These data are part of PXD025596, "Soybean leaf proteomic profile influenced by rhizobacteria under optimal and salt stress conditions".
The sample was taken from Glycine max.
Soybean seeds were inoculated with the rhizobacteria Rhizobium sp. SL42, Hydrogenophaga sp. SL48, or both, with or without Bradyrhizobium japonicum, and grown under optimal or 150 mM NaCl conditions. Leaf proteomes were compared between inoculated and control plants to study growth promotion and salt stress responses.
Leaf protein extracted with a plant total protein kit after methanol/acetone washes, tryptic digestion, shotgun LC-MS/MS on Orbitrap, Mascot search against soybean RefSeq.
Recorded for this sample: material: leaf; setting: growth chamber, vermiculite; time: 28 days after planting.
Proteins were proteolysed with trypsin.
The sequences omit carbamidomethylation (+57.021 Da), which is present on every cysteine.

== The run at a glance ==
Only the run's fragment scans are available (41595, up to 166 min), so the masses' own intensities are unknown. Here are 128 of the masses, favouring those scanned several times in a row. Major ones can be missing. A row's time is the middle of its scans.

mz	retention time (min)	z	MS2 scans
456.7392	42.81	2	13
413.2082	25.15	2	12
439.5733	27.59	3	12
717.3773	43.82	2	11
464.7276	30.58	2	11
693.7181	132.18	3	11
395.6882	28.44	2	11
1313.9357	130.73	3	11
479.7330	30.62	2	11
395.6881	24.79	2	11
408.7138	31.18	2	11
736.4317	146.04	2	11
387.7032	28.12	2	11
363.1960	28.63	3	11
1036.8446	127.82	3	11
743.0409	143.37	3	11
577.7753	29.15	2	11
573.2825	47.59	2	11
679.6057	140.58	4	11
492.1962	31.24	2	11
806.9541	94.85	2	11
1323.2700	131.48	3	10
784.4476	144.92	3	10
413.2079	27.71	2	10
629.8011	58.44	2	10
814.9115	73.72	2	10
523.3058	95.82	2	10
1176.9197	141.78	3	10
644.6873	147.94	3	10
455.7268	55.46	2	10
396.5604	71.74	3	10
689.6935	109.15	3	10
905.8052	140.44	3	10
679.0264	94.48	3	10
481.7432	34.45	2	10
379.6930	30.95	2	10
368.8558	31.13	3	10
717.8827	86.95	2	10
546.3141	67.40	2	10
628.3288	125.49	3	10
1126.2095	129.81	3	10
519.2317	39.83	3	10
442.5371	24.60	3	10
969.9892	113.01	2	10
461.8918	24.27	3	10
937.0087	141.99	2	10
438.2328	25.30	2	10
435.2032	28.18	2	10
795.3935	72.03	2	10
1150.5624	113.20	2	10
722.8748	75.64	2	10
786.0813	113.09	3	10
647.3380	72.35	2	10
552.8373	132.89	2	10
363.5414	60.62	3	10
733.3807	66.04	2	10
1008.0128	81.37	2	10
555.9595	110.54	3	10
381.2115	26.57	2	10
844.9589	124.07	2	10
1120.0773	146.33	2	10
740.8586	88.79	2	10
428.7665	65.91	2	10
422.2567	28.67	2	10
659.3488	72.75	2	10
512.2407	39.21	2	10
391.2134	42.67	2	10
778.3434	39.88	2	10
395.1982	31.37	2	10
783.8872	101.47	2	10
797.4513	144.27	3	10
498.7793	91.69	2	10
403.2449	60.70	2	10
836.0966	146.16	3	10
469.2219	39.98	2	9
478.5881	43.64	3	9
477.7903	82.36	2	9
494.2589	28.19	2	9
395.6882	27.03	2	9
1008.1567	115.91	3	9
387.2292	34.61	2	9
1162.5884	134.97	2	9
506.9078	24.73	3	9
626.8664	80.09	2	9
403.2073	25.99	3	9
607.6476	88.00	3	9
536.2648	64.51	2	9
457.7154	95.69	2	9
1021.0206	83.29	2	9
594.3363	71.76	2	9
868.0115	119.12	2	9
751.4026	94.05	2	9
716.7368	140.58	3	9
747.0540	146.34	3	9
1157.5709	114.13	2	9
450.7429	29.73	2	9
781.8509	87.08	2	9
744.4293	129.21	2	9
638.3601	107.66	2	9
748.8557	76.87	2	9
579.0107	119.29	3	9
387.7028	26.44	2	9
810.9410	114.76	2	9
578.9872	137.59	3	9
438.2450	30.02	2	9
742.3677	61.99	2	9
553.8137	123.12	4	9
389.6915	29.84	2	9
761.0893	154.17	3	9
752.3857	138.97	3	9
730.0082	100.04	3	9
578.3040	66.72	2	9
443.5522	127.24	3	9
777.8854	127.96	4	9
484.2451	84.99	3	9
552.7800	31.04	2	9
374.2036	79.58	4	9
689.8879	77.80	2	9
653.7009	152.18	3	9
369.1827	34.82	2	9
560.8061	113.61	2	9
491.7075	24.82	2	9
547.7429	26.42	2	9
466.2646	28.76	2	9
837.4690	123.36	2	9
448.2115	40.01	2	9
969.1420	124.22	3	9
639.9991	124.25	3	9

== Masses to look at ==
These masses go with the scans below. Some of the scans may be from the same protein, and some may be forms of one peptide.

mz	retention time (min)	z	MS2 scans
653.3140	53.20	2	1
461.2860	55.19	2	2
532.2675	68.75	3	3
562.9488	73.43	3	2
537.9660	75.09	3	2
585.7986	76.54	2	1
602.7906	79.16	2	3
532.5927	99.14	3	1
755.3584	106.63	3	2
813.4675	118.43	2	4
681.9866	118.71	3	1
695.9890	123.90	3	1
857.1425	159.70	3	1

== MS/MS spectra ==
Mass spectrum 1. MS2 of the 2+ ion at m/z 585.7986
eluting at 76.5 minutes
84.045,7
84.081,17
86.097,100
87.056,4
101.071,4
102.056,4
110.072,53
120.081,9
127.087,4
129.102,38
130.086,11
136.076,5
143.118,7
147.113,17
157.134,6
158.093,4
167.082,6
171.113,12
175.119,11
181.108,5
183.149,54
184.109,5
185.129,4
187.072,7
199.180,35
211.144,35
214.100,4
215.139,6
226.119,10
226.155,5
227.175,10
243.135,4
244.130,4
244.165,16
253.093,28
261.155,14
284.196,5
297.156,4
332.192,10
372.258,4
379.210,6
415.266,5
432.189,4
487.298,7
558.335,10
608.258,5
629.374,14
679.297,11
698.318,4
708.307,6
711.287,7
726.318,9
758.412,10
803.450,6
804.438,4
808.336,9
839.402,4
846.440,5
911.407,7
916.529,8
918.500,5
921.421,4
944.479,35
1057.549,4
Fragment annotation:
y_1 +K: 147.113
y_2 +N: 261.155
y_3 +A: 332.192
y_8: 918.500
b_2 +HD: 253.093
b_6: 726.318
b_7 +I: 839.402
y_1-H2O: 129.102
y_1-NH3: 130.086
y_2-NH3: 244.130
b_6-H2O: 708.307
immonium K-NH3: 84.081
immonium L/I: 86.097
immonium N: 87.056
immonium H: 110.072
Sequence: HDWSSLIANK
Reliability: very high
Other contenders: -

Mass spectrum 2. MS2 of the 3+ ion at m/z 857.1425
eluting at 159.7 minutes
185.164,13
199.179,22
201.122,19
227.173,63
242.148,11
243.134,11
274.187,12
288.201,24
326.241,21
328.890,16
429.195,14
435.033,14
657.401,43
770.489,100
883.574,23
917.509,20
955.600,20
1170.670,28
Fragment annotation:
y_2 +IR: 288.201
y_5 +QQI: 657.401
y_6 +L: 770.489
y_7 +I: 883.574
y_10 +TDA: 1170.670
b_2 +IL: 227.173
b_3 +V: 326.241
a_2: 199.179
internal-SI: 201.122
internal-LQ: 242.148
internal-LDEA: 429.195
Sequence: ILVLDEATASIDSATDAILQQIIR
Reliability: high
Other contenders: -

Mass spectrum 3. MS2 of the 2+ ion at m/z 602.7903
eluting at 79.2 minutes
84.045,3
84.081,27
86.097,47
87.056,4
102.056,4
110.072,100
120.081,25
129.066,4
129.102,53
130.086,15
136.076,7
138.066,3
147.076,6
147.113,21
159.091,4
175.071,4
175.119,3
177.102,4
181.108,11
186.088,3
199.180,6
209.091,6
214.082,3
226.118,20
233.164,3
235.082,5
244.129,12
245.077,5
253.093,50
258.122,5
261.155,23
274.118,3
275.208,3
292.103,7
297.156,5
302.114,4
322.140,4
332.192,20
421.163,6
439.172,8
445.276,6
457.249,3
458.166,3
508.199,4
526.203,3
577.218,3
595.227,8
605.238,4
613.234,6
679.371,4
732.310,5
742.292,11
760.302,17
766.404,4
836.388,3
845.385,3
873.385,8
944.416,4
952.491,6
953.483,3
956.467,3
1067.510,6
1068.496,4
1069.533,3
Fragment annotation:
y_1 +K: 147.113
y_2 +N: 261.155
y_3 +A: 332.192
y_4 +I: 445.276
y_6 +SF: 679.371
y_7 +S: 766.404
y_8 +W: 952.491
y_9 +D: 1067.510
b_2 +HD: 253.093
b_3 +W: 439.172
b_4 +S: 526.203
b_5 +S: 613.234
b_6 +F: 760.302
b_7 +I: 873.385
b_8 +A: 944.416
y_1-H2O: 129.102
y_1-NH3: 130.086
y_2-NH3: 244.129
b_2-H2O: 235.082
b_3-H2O: 421.163
b_5-H2O: 595.227
b_6-H2O: 742.292
a_6: 732.310
internal-SS-CO: 147.076
internal-SS: 175.071
internal-AN: 186.088
internal-WS: 274.118
internal-DW: 302.114
internal-SSF: 322.140
immonium K-NH3: 84.081
immonium L/I: 86.097
immonium N: 87.056
immonium H: 110.072
immonium F: 120.081
immonium W: 159.091
Sequence: HDWSSFIANK
Reliability: very high
Other contenders: -

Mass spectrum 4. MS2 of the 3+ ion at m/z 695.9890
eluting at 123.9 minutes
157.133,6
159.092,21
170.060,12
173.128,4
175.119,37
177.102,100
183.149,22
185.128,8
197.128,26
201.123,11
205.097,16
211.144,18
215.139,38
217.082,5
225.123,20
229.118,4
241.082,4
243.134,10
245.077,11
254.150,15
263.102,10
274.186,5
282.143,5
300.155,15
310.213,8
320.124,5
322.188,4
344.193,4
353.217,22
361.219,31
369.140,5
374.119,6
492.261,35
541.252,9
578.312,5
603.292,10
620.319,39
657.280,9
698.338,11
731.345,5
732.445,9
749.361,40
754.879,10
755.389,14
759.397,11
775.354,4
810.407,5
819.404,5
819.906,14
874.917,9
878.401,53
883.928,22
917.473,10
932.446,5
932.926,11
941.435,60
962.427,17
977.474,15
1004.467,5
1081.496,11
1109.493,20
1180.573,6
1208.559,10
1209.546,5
Fragment annotation:
y_1 +R: 175.119
y_2 +V: 274.186
y_3 +S: 361.219
y_4 +M: 492.261
y_5 +Q: 620.319
y_6 +E: 749.361
y_7 +E: 878.401
y_8 +V: 977.474
y_11^2 +RDF: 698.338
y_12^2 +I: 754.879
y_13^2 +E: 819.404
y_14^2 +E: 883.928
y_15^2 +D: 941.435
b_2 +GF: 205.097
b_3 +D: 320.124
b_8: 962.427
b_9 +F: 1109.493
b_10 +V: 1208.559
y_3-NH3: 344.193
y_5-NH3: 603.292
y_6-H2O: 731.345
y_14-H2O^2: 874.917
y_15-NH3^2: 932.926
a_2: 177.102
a_9: 1081.496
internal-VE-CO: 201.123
internal-EI-CO: 215.139
internal-DE-CO: 217.082
internal-EI-H2O: 225.123
internal-VE: 229.118
internal-EI: 243.134
internal-DE: 245.077
internal-FD: 263.102
internal-DEE: 374.119
Sequence: GFDEEIRDFVEEQMSVR
Reliability: very high
Other contenders: -

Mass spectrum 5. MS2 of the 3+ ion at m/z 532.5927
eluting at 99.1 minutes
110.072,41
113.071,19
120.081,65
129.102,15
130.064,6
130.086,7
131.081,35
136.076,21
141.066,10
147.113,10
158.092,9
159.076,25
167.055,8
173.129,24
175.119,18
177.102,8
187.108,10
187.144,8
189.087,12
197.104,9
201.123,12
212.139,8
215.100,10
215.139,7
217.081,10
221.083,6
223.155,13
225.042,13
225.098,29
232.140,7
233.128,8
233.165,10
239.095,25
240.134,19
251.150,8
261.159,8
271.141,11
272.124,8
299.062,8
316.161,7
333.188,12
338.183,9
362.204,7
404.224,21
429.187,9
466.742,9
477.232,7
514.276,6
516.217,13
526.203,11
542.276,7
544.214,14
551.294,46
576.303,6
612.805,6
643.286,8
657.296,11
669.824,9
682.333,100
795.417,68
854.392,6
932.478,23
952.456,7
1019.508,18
Fragment annotation:
y_1 +R: 175.119
y_2 +G: 232.140
y_3 +T: 333.188
y_4 +A: 404.224
y_5 +F: 551.294
y_6 +M: 682.333
y_7 +I: 795.417
y_8 +H: 932.478
y_8^2: 466.742
y_9 +S: 1019.508
b_2 +GT: 159.076
y_1-NH3: 158.092
y_3-NH3: 316.161
b_2-H2O: 141.066
b_3-H2O: 240.134
a_2: 131.081
internal-TV-CO: 173.129
internal-SH-CO: 197.104
internal-TV: 201.123
internal-HI-CO: 223.155
internal-SH: 225.098
internal-HI: 251.150
internal-VDG: 272.124
internal-SHI: 338.183
internal-GFSH: 429.187
immonium H: 110.072
immonium F: 120.081
Sequence: GTVDGFSHIMFATGR
Reliability: very high
Other contenders: -

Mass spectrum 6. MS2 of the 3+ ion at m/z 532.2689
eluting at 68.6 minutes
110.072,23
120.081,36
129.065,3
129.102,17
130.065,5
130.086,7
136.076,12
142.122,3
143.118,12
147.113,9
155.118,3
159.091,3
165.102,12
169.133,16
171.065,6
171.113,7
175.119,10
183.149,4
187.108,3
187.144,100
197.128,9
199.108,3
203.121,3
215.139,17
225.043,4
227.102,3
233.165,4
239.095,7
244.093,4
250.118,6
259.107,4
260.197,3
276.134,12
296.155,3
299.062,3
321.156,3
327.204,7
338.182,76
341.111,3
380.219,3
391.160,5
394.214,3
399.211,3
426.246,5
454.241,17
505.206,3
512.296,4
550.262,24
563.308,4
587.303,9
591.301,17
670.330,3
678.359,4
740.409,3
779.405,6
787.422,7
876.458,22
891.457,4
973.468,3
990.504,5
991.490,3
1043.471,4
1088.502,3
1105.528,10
Fragment annotation:
y_1 +R: 175.119
y_2 +Y: 338.182
y_4 +PD: 550.262
y_5 +K: 678.359
y_6 +T: 779.405
y_7 +P: 876.458
y_8 +N: 990.504
y_9 +D: 1105.528
b_2 +TL: 215.139
y_2-NH3: 321.156
y_8-NH3: 973.468
y_9-NH3: 1088.502
b_2-H2O: 197.128
a_2: 187.144
internal-PT-CO: 171.113
internal-PT: 199.108
internal-QD: 244.093
internal-FQ: 276.134
internal-PTK: 327.204
internal-FQD: 391.160
internal-FQDN: 505.206
immonium F: 120.081
immonium Y: 136.076
Sequence: TLFQDNPTKPDYR
Reliability: very high
Other contenders: -

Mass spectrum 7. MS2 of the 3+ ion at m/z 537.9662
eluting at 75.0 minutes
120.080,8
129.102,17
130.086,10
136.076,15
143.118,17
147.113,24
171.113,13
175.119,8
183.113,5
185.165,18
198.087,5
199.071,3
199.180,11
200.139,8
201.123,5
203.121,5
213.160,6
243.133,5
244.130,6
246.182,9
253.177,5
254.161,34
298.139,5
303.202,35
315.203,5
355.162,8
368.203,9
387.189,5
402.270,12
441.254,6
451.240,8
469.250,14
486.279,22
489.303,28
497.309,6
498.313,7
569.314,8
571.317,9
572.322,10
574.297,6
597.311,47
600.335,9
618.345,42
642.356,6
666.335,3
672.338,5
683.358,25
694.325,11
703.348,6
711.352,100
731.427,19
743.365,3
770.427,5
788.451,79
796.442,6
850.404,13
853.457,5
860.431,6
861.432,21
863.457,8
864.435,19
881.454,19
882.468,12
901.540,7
Fragment annotation:
y_1 +K: 147.113
y_2 +V: 246.182
y_3 +G: 303.202
y_4 +V: 402.270
y_5 +S: 489.303
y_6 +E: 618.345
y_7 +L: 731.427
y_8 +G: 788.451
y_9 +L: 901.540
y_11^2 +QN: 572.322
b_2 +RP: 254.161
b_3 +N: 368.203
b_4 +T: 469.250
b_5 +Q: 597.311
b_6 +N: 711.352
b_8 +LG: 881.454
y_1-H2O: 129.102
y_1-NH3: 130.086
y_6-H2O: 600.335
b_4-H2O: 451.240
b_6-NH3: 694.325
b_8-NH3: 864.435
a_4: 441.254
a_5: 569.314
a_6: 683.358
internal-LG-CO: 143.118
internal-LG: 171.113
internal-LE: 243.133
internal-SVG: 244.130
internal-GLES: 387.189
Sequence: RPNTQNLGLESVGVK
Reliability: very high
Other contenders: -

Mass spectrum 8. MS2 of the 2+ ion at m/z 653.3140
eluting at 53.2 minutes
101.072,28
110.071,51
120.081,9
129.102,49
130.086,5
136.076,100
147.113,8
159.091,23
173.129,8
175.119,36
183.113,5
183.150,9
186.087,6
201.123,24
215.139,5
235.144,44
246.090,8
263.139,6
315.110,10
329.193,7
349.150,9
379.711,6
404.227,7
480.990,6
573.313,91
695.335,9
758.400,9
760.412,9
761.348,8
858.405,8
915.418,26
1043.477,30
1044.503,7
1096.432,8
Fragment annotation:
y_1 +R: 175.119
y_4 +ASA: 404.227
y_6 +YQ: 695.335
y_7 +Y: 858.405
y_8 +G: 915.418
y_9 +Q: 1043.477
b_2 +YV: 263.139
a_2: 235.144
internal-QGY: 349.150
immonium Q: 101.072
immonium Y: 136.076
Sequence: YVQGYYQASAR
Reliability: very high
Other contenders: -

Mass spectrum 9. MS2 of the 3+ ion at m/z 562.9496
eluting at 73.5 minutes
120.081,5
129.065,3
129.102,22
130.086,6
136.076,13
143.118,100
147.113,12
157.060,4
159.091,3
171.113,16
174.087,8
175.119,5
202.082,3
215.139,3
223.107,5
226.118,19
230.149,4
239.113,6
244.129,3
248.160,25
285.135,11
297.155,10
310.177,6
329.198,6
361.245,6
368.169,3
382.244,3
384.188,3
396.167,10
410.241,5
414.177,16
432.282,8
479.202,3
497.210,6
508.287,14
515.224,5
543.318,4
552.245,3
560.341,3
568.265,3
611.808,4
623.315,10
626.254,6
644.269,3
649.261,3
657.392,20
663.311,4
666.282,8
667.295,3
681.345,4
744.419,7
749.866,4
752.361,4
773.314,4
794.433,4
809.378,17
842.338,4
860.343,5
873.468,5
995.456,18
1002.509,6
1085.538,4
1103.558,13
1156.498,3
Fragment annotation:
y_1 +K: 147.113
y_2 +T: 248.160
y_3 +I: 361.245
y_4 +A: 432.282
y_5 +Q: 560.341
y_6 +P: 657.392
y_6^2: 329.198
y_7 +S: 744.419
y_8 +E: 873.468
y_9 +E: 1002.509
y_10 +T: 1103.558
b_2 +GI: 171.113
y_1-H2O: 129.102
y_1-NH3: 130.086
y_2-H2O: 230.149
y_5-NH3: 543.318
y_10-H2O: 1085.538
y_11-H2O^2: 611.808
y_13-H2O^2: 749.866
a_2: 143.118
internal-IT: 215.139
internal-PQ: 226.118
internal-HT: 239.113
internal-FH: 285.135
internal-PQA: 297.155
internal-SPQA: 384.188
internal-EFH-H2O: 396.167
internal-PQAI: 410.241
internal-EFH: 414.177
internal-EFHT: 515.224
immonium F: 120.081
Sequence: GIEFHTEESPQAITK
Reliability: very high
Other contenders: -
Likely interfering peptide: IDHDANPQLIEEYK (3+), giving y_2 310.177, b_5 552.245, y_4 568.265, b_6 666.282, y_5 681.345, y_6 794.433

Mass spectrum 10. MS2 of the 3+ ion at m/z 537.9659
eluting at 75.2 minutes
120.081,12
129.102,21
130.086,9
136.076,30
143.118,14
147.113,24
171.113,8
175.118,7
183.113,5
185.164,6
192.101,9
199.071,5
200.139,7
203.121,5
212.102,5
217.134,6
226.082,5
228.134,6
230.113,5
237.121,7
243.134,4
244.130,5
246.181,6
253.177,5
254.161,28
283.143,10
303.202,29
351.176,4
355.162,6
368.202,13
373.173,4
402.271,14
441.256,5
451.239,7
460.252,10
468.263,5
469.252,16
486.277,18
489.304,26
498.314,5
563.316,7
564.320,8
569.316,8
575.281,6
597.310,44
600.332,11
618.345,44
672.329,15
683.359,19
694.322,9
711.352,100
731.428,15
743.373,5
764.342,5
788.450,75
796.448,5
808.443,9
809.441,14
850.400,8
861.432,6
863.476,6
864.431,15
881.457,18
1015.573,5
The same precursor as scan 7 and at about the same time. Recurring here: that scan's y_1, y_2, y_3, y_4, y_5, y_6, y_7 and y_8.
Fragment annotation:
y_1 +K: 147.113
y_2 +V: 246.181
y_3 +G: 303.202
y_4 +V: 402.271
y_5 +S: 489.304
y_6 +E: 618.345
y_7 +L: 731.428
y_8 +G: 788.450
y_10 +NL: 1015.573
b_2 +RP: 254.161
b_3 +N: 368.202
b_4 +T: 469.252
b_5 +Q: 597.310
b_6 +N: 711.352
b_8 +LG: 881.457
y_1-H2O: 129.102
y_1-NH3: 130.086
y_6-H2O: 600.332
y_11-H2O^2: 563.316
b_3-NH3: 351.176
b_4-H2O: 451.239
b_6-NH3: 694.322
b_8-NH3: 864.431
a_4: 441.256
a_5: 569.316
a_6: 683.359
internal-LG-CO: 143.118
internal-LG: 171.113
internal-NL-CO: 200.139
internal-PN: 212.102
internal-NL: 228.134
internal-TQ: 230.113
internal-LE: 243.134
internal-SVG: 244.130
internal-ESVG: 373.173
Sequence: RPNTQNLGLESVGVK
Reliability: very high
Other contenders: -

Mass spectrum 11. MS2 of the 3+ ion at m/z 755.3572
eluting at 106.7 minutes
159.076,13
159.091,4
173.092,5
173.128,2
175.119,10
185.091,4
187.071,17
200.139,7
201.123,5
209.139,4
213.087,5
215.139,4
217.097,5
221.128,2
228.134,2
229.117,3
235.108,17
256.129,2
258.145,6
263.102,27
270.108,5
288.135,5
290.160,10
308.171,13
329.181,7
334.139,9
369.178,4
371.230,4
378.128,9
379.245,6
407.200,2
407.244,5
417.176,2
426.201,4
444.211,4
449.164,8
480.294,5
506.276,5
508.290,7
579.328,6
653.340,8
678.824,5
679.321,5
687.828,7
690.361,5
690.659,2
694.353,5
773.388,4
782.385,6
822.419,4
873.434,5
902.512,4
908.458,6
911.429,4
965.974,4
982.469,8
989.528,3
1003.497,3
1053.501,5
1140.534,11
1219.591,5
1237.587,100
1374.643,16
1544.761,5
Fragment annotation:
y_1 +R: 175.119
y_4 +VTM: 506.276
y_5 +F: 653.340
y_6 +E: 782.385
y_7 +E: 911.429
y_8 +A: 982.469
y_9 +A: 1053.501
y_10 +S: 1140.534
y_11 +P: 1237.587
y_12 +H: 1374.643
y_12^2: 687.828
y_14 +GI: 1544.761
y_15^2 +V: 822.419
y_17^2 +AT: 908.458
y_18^2 +D: 965.974
b_2 +AD: 187.071
b_3 +F: 334.139
b_4 +D: 449.164
y_11-H2O: 1219.591
y_12-H2O^2: 678.824
y_12-NH3^2: 679.321
a_2: 159.076
internal-AT: 173.092
internal-TV-CO: 173.128
internal-PS: 185.091
internal-TV: 201.123
internal-DF-CO: 235.108
internal-PSA: 256.129
internal-TVG: 258.145
internal-DF: 263.102
internal-GIH: 308.171
internal-ATVG: 329.181
internal-TVGI: 371.230
internal-DFD: 378.128
Sequence: ADFDATVGIHPSAAEEFVTMR
Reliability: very high
Other contenders: -

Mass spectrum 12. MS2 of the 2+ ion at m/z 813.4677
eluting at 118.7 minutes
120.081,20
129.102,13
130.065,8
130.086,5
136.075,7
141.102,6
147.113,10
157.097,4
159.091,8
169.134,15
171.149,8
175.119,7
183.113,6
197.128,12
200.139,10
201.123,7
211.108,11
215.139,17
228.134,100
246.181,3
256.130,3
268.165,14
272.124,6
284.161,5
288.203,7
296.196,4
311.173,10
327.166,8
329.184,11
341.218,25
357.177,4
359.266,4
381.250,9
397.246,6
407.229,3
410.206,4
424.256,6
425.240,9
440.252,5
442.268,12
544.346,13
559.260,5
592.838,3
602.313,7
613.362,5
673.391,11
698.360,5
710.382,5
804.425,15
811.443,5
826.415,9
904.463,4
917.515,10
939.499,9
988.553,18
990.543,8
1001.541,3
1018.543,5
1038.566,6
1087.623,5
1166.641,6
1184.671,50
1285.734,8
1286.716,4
Fragment annotation:
y_1 +K: 147.113
y_2 +V: 246.181
y_3 +L: 359.266
y_6 +GGA: 544.346
y_7 +E: 673.391
y_8 +M: 804.425
y_9 +L: 917.515
y_10 +A: 988.553
y_11 +V: 1087.623
y_12 +P: 1184.671
y_12^2: 592.838
y_13 +T: 1285.734
b_2 +IN: 228.134
b_3 +L: 341.218
b_4 +T: 442.268
y_1-H2O: 129.102
y_1-NH3: 130.086
b_2-NH3: 211.108
b_4-H2O: 424.256
b_4-NH3: 425.240
a_2: 200.139
internal-PV-CO: 169.134
internal-PV: 197.128
internal-LT: 215.139
internal-PVA: 268.165
internal-NLT-H2O: 311.173
internal-NLT: 329.184
internal-PVAL: 381.250
Sequence: INLTPVALMEGGALVK
Reliability: very high
Other contenders: -

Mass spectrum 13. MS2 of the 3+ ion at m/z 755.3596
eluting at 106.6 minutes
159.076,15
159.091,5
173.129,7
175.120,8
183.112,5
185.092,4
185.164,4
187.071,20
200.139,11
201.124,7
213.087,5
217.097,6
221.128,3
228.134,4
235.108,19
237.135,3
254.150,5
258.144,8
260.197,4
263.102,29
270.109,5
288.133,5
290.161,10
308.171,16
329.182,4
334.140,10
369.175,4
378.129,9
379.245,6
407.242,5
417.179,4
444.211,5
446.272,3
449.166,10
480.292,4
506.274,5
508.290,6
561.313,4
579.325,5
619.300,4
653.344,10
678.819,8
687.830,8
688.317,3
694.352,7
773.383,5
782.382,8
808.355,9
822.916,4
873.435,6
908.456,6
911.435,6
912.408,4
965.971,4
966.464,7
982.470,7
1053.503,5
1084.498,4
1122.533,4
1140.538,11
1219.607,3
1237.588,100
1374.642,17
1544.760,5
Same precursor as scan 11 and at about the same time. The peaks in common include that scan's y_9, y_10, y_11, y_12, y_12^2, y_14, y_17^2 and y_18^2.
Fragment annotation:
y_1 +R: 175.120
y_4 +VTM: 506.274
y_5 +F: 653.344
y_6 +E: 782.382
y_7 +E: 911.435
y_8 +A: 982.470
y_9 +A: 1053.503
y_10 +S: 1140.538
y_11 +P: 1237.588
y_11^2: 619.300
y_12 +H: 1374.642
y_12^2: 687.830
y_14 +GI: 1544.760
y_17^2 +ATV: 908.456
y_18^2 +D: 965.971
b_2 +AD: 187.071
b_3 +F: 334.140
b_4 +D: 449.166
y_10-H2O: 1122.533
y_12-H2O^2: 678.819
a_2: 159.076
internal-TV-CO: 173.129
internal-TV-H2O: 183.112
internal-PS: 185.092
internal-TV: 201.124
internal-DF-CO: 235.108
internal-TVG: 258.144
internal-DF: 263.102
internal-GIH: 308.171
internal-ATVG: 329.182
internal-DFD: 378.129
internal-VGIH: 407.242
Sequence: ADFDATVGIHPSAAEEFVTMR
Reliability: very high
Other contenders: -

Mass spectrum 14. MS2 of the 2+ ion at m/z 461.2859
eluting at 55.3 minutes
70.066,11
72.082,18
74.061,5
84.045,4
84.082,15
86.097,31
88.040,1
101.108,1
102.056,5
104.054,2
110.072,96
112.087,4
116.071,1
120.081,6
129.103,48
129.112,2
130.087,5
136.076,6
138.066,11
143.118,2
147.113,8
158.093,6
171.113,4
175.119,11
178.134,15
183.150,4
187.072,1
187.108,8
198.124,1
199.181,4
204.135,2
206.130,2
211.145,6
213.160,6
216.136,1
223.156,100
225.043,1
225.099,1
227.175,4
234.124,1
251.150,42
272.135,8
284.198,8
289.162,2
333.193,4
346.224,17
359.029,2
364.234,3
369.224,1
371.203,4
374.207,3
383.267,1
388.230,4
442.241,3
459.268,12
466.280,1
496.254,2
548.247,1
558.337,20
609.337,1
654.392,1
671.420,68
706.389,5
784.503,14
Fragment annotation:
y_1 +R: 175.119
y_3 +GG: 289.162
y_4 +V: 388.230
y_5 +A: 459.268
y_6 +V: 558.337
y_7 +L: 671.420
y_8 +I: 784.503
b_2 +HI: 251.150
b_3 +L: 364.234
y_1-NH3: 158.093
y_3-NH3: 272.135
y_4-NH3: 371.203
y_5-NH3: 442.241
y_7-NH3: 654.392
b_3-H2O: 346.224
a_2: 223.156
internal-VA-CO: 143.118
internal-VA: 171.113
internal-IL-CO: 199.181
internal-LV: 213.160
internal-IL: 227.175
internal-LVA: 284.198
internal-LVAV: 383.267
immonium V: 72.082
immonium L/I: 86.097
immonium H: 110.072
immonium R-NH3: 112.087
immonium R: 129.112
Sequence: HILVAVGGR
Reliability: very high
Other contenders: -

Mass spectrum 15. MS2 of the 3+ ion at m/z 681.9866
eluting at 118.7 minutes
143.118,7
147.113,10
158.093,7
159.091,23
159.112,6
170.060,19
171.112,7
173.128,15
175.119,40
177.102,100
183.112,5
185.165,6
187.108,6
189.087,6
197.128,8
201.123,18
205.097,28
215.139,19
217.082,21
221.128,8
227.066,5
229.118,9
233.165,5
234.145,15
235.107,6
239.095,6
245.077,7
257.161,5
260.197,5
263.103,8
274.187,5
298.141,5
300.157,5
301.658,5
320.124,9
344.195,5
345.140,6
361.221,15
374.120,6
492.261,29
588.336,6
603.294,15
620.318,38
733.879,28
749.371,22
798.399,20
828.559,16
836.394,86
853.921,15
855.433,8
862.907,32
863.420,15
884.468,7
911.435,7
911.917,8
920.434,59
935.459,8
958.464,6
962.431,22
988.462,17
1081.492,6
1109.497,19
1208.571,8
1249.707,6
Fragment annotation:
y_1 +R: 175.119
y_2 +V: 274.187
y_3 +S: 361.221
y_4 +M: 492.261
y_5 +Q: 620.318
y_6 +E: 749.371
y_7 +S: 836.394
y_8 +V: 935.459
y_12^2: 733.879
y_13^2 +E: 798.399
y_14^2 +E: 862.907
y_15^2 +D: 920.434
b_2 +GF: 205.097
b_3 +D: 320.124
b_8: 962.431
b_9 +F: 1109.497
b_10 +V: 1208.571
y_1-NH3: 158.093
y_2-NH3: 257.161
y_3-NH3: 344.195
y_5-NH3: 603.294
y_5-H2O^2: 301.658
y_14-H2O^2: 853.921
y_15-H2O^2: 911.435
y_15-NH3^2: 911.917
a_2: 177.102
a_9: 1081.492
internal-VS-CO: 159.112
internal-VS: 187.108
internal-SE-CO: 189.087
internal-SE: 217.082
internal-DE-H2O: 227.066
internal-FD-CO: 235.107
internal-DE: 245.077
internal-FD: 263.103
internal-SEQ: 345.140
internal-DEE: 374.120
Sequence: GFDEEIRDFVSEQMSVR
Reliability: very high
Other contenders: -

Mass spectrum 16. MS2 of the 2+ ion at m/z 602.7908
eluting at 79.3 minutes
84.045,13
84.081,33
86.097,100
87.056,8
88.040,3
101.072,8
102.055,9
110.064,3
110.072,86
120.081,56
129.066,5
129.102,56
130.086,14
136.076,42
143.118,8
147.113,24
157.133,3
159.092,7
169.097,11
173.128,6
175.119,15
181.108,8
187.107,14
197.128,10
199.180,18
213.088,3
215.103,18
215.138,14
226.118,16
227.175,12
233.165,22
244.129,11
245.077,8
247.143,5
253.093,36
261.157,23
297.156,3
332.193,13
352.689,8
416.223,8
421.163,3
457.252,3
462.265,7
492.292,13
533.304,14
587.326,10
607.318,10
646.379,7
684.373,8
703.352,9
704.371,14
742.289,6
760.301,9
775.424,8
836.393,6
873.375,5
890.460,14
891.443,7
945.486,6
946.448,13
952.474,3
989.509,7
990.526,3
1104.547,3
The same precursor as scan 3 and at about the same time. The peaks in common include that scan's b_2, b_6, b_7, y_1, y_2, y_3 and y_8.
Fragment annotation:
y_1 +K: 147.113
y_2 +N: 261.157
y_3 +A: 332.193
y_8: 952.474
b_2 +HD: 253.093
b_6: 760.301
b_7 +I: 873.375
y_1-H2O: 129.102
y_1-NH3: 130.086
y_2-NH3: 244.129
b_3-H2O: 421.163
b_6-H2O: 742.289
immonium K-NH3: 84.081
immonium L/I: 86.097
immonium N: 87.056
immonium D: 88.040
immonium H: 110.072
immonium F: 120.081
immonium W: 159.092
Sequence: HDWSSFIANK
Reliability: very high
Other contenders: -

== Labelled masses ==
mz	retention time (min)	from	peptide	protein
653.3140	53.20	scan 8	YVQGYYQASAR	ABC-type xenobiotic transporter (I1KUV8)
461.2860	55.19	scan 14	HILVAVGGR	GR
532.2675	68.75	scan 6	TLFQDNPTKPDYR	GR
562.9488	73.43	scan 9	GIEFHTEESPQAITK	GR
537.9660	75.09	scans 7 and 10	RPNTQNLGLESVGVK	GR
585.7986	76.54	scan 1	HDWSSLIANK	a variant or close relative of GR
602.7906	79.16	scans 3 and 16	HDWSSFIANK	GR
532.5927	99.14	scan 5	GTVDGFSHIMFATGR	GR
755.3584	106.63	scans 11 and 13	ADFDATVGIHPSAAEEFVTMR	GR
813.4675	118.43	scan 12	INLTPVALMEGGALVK	GR
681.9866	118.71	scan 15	GFDEEIRDFVSEQMSVR	a variant or close relative of GR
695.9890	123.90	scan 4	GFDEEIRDFVEEQMSVR	GR
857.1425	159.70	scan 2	ILVLDEATASIDSATDAILQQIIR	ABC-type xenobiotic transporter (I1KUV8)

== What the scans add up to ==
- Scans 1, 3, 4, 5, 6, 7, 9, 10, 11, 12, 13, 14, 15 and 16: 11 peptides of Glutathione reductase, chloroplastic (GR, P48640) or of its close relatives.
- Scans 2 and 8: 2 peptides of ABC-type xenobiotic transporter (LOC100784827, I1KUV8). These scans cover residues 1047-1057 and 1370-1393 of its 1465 residues.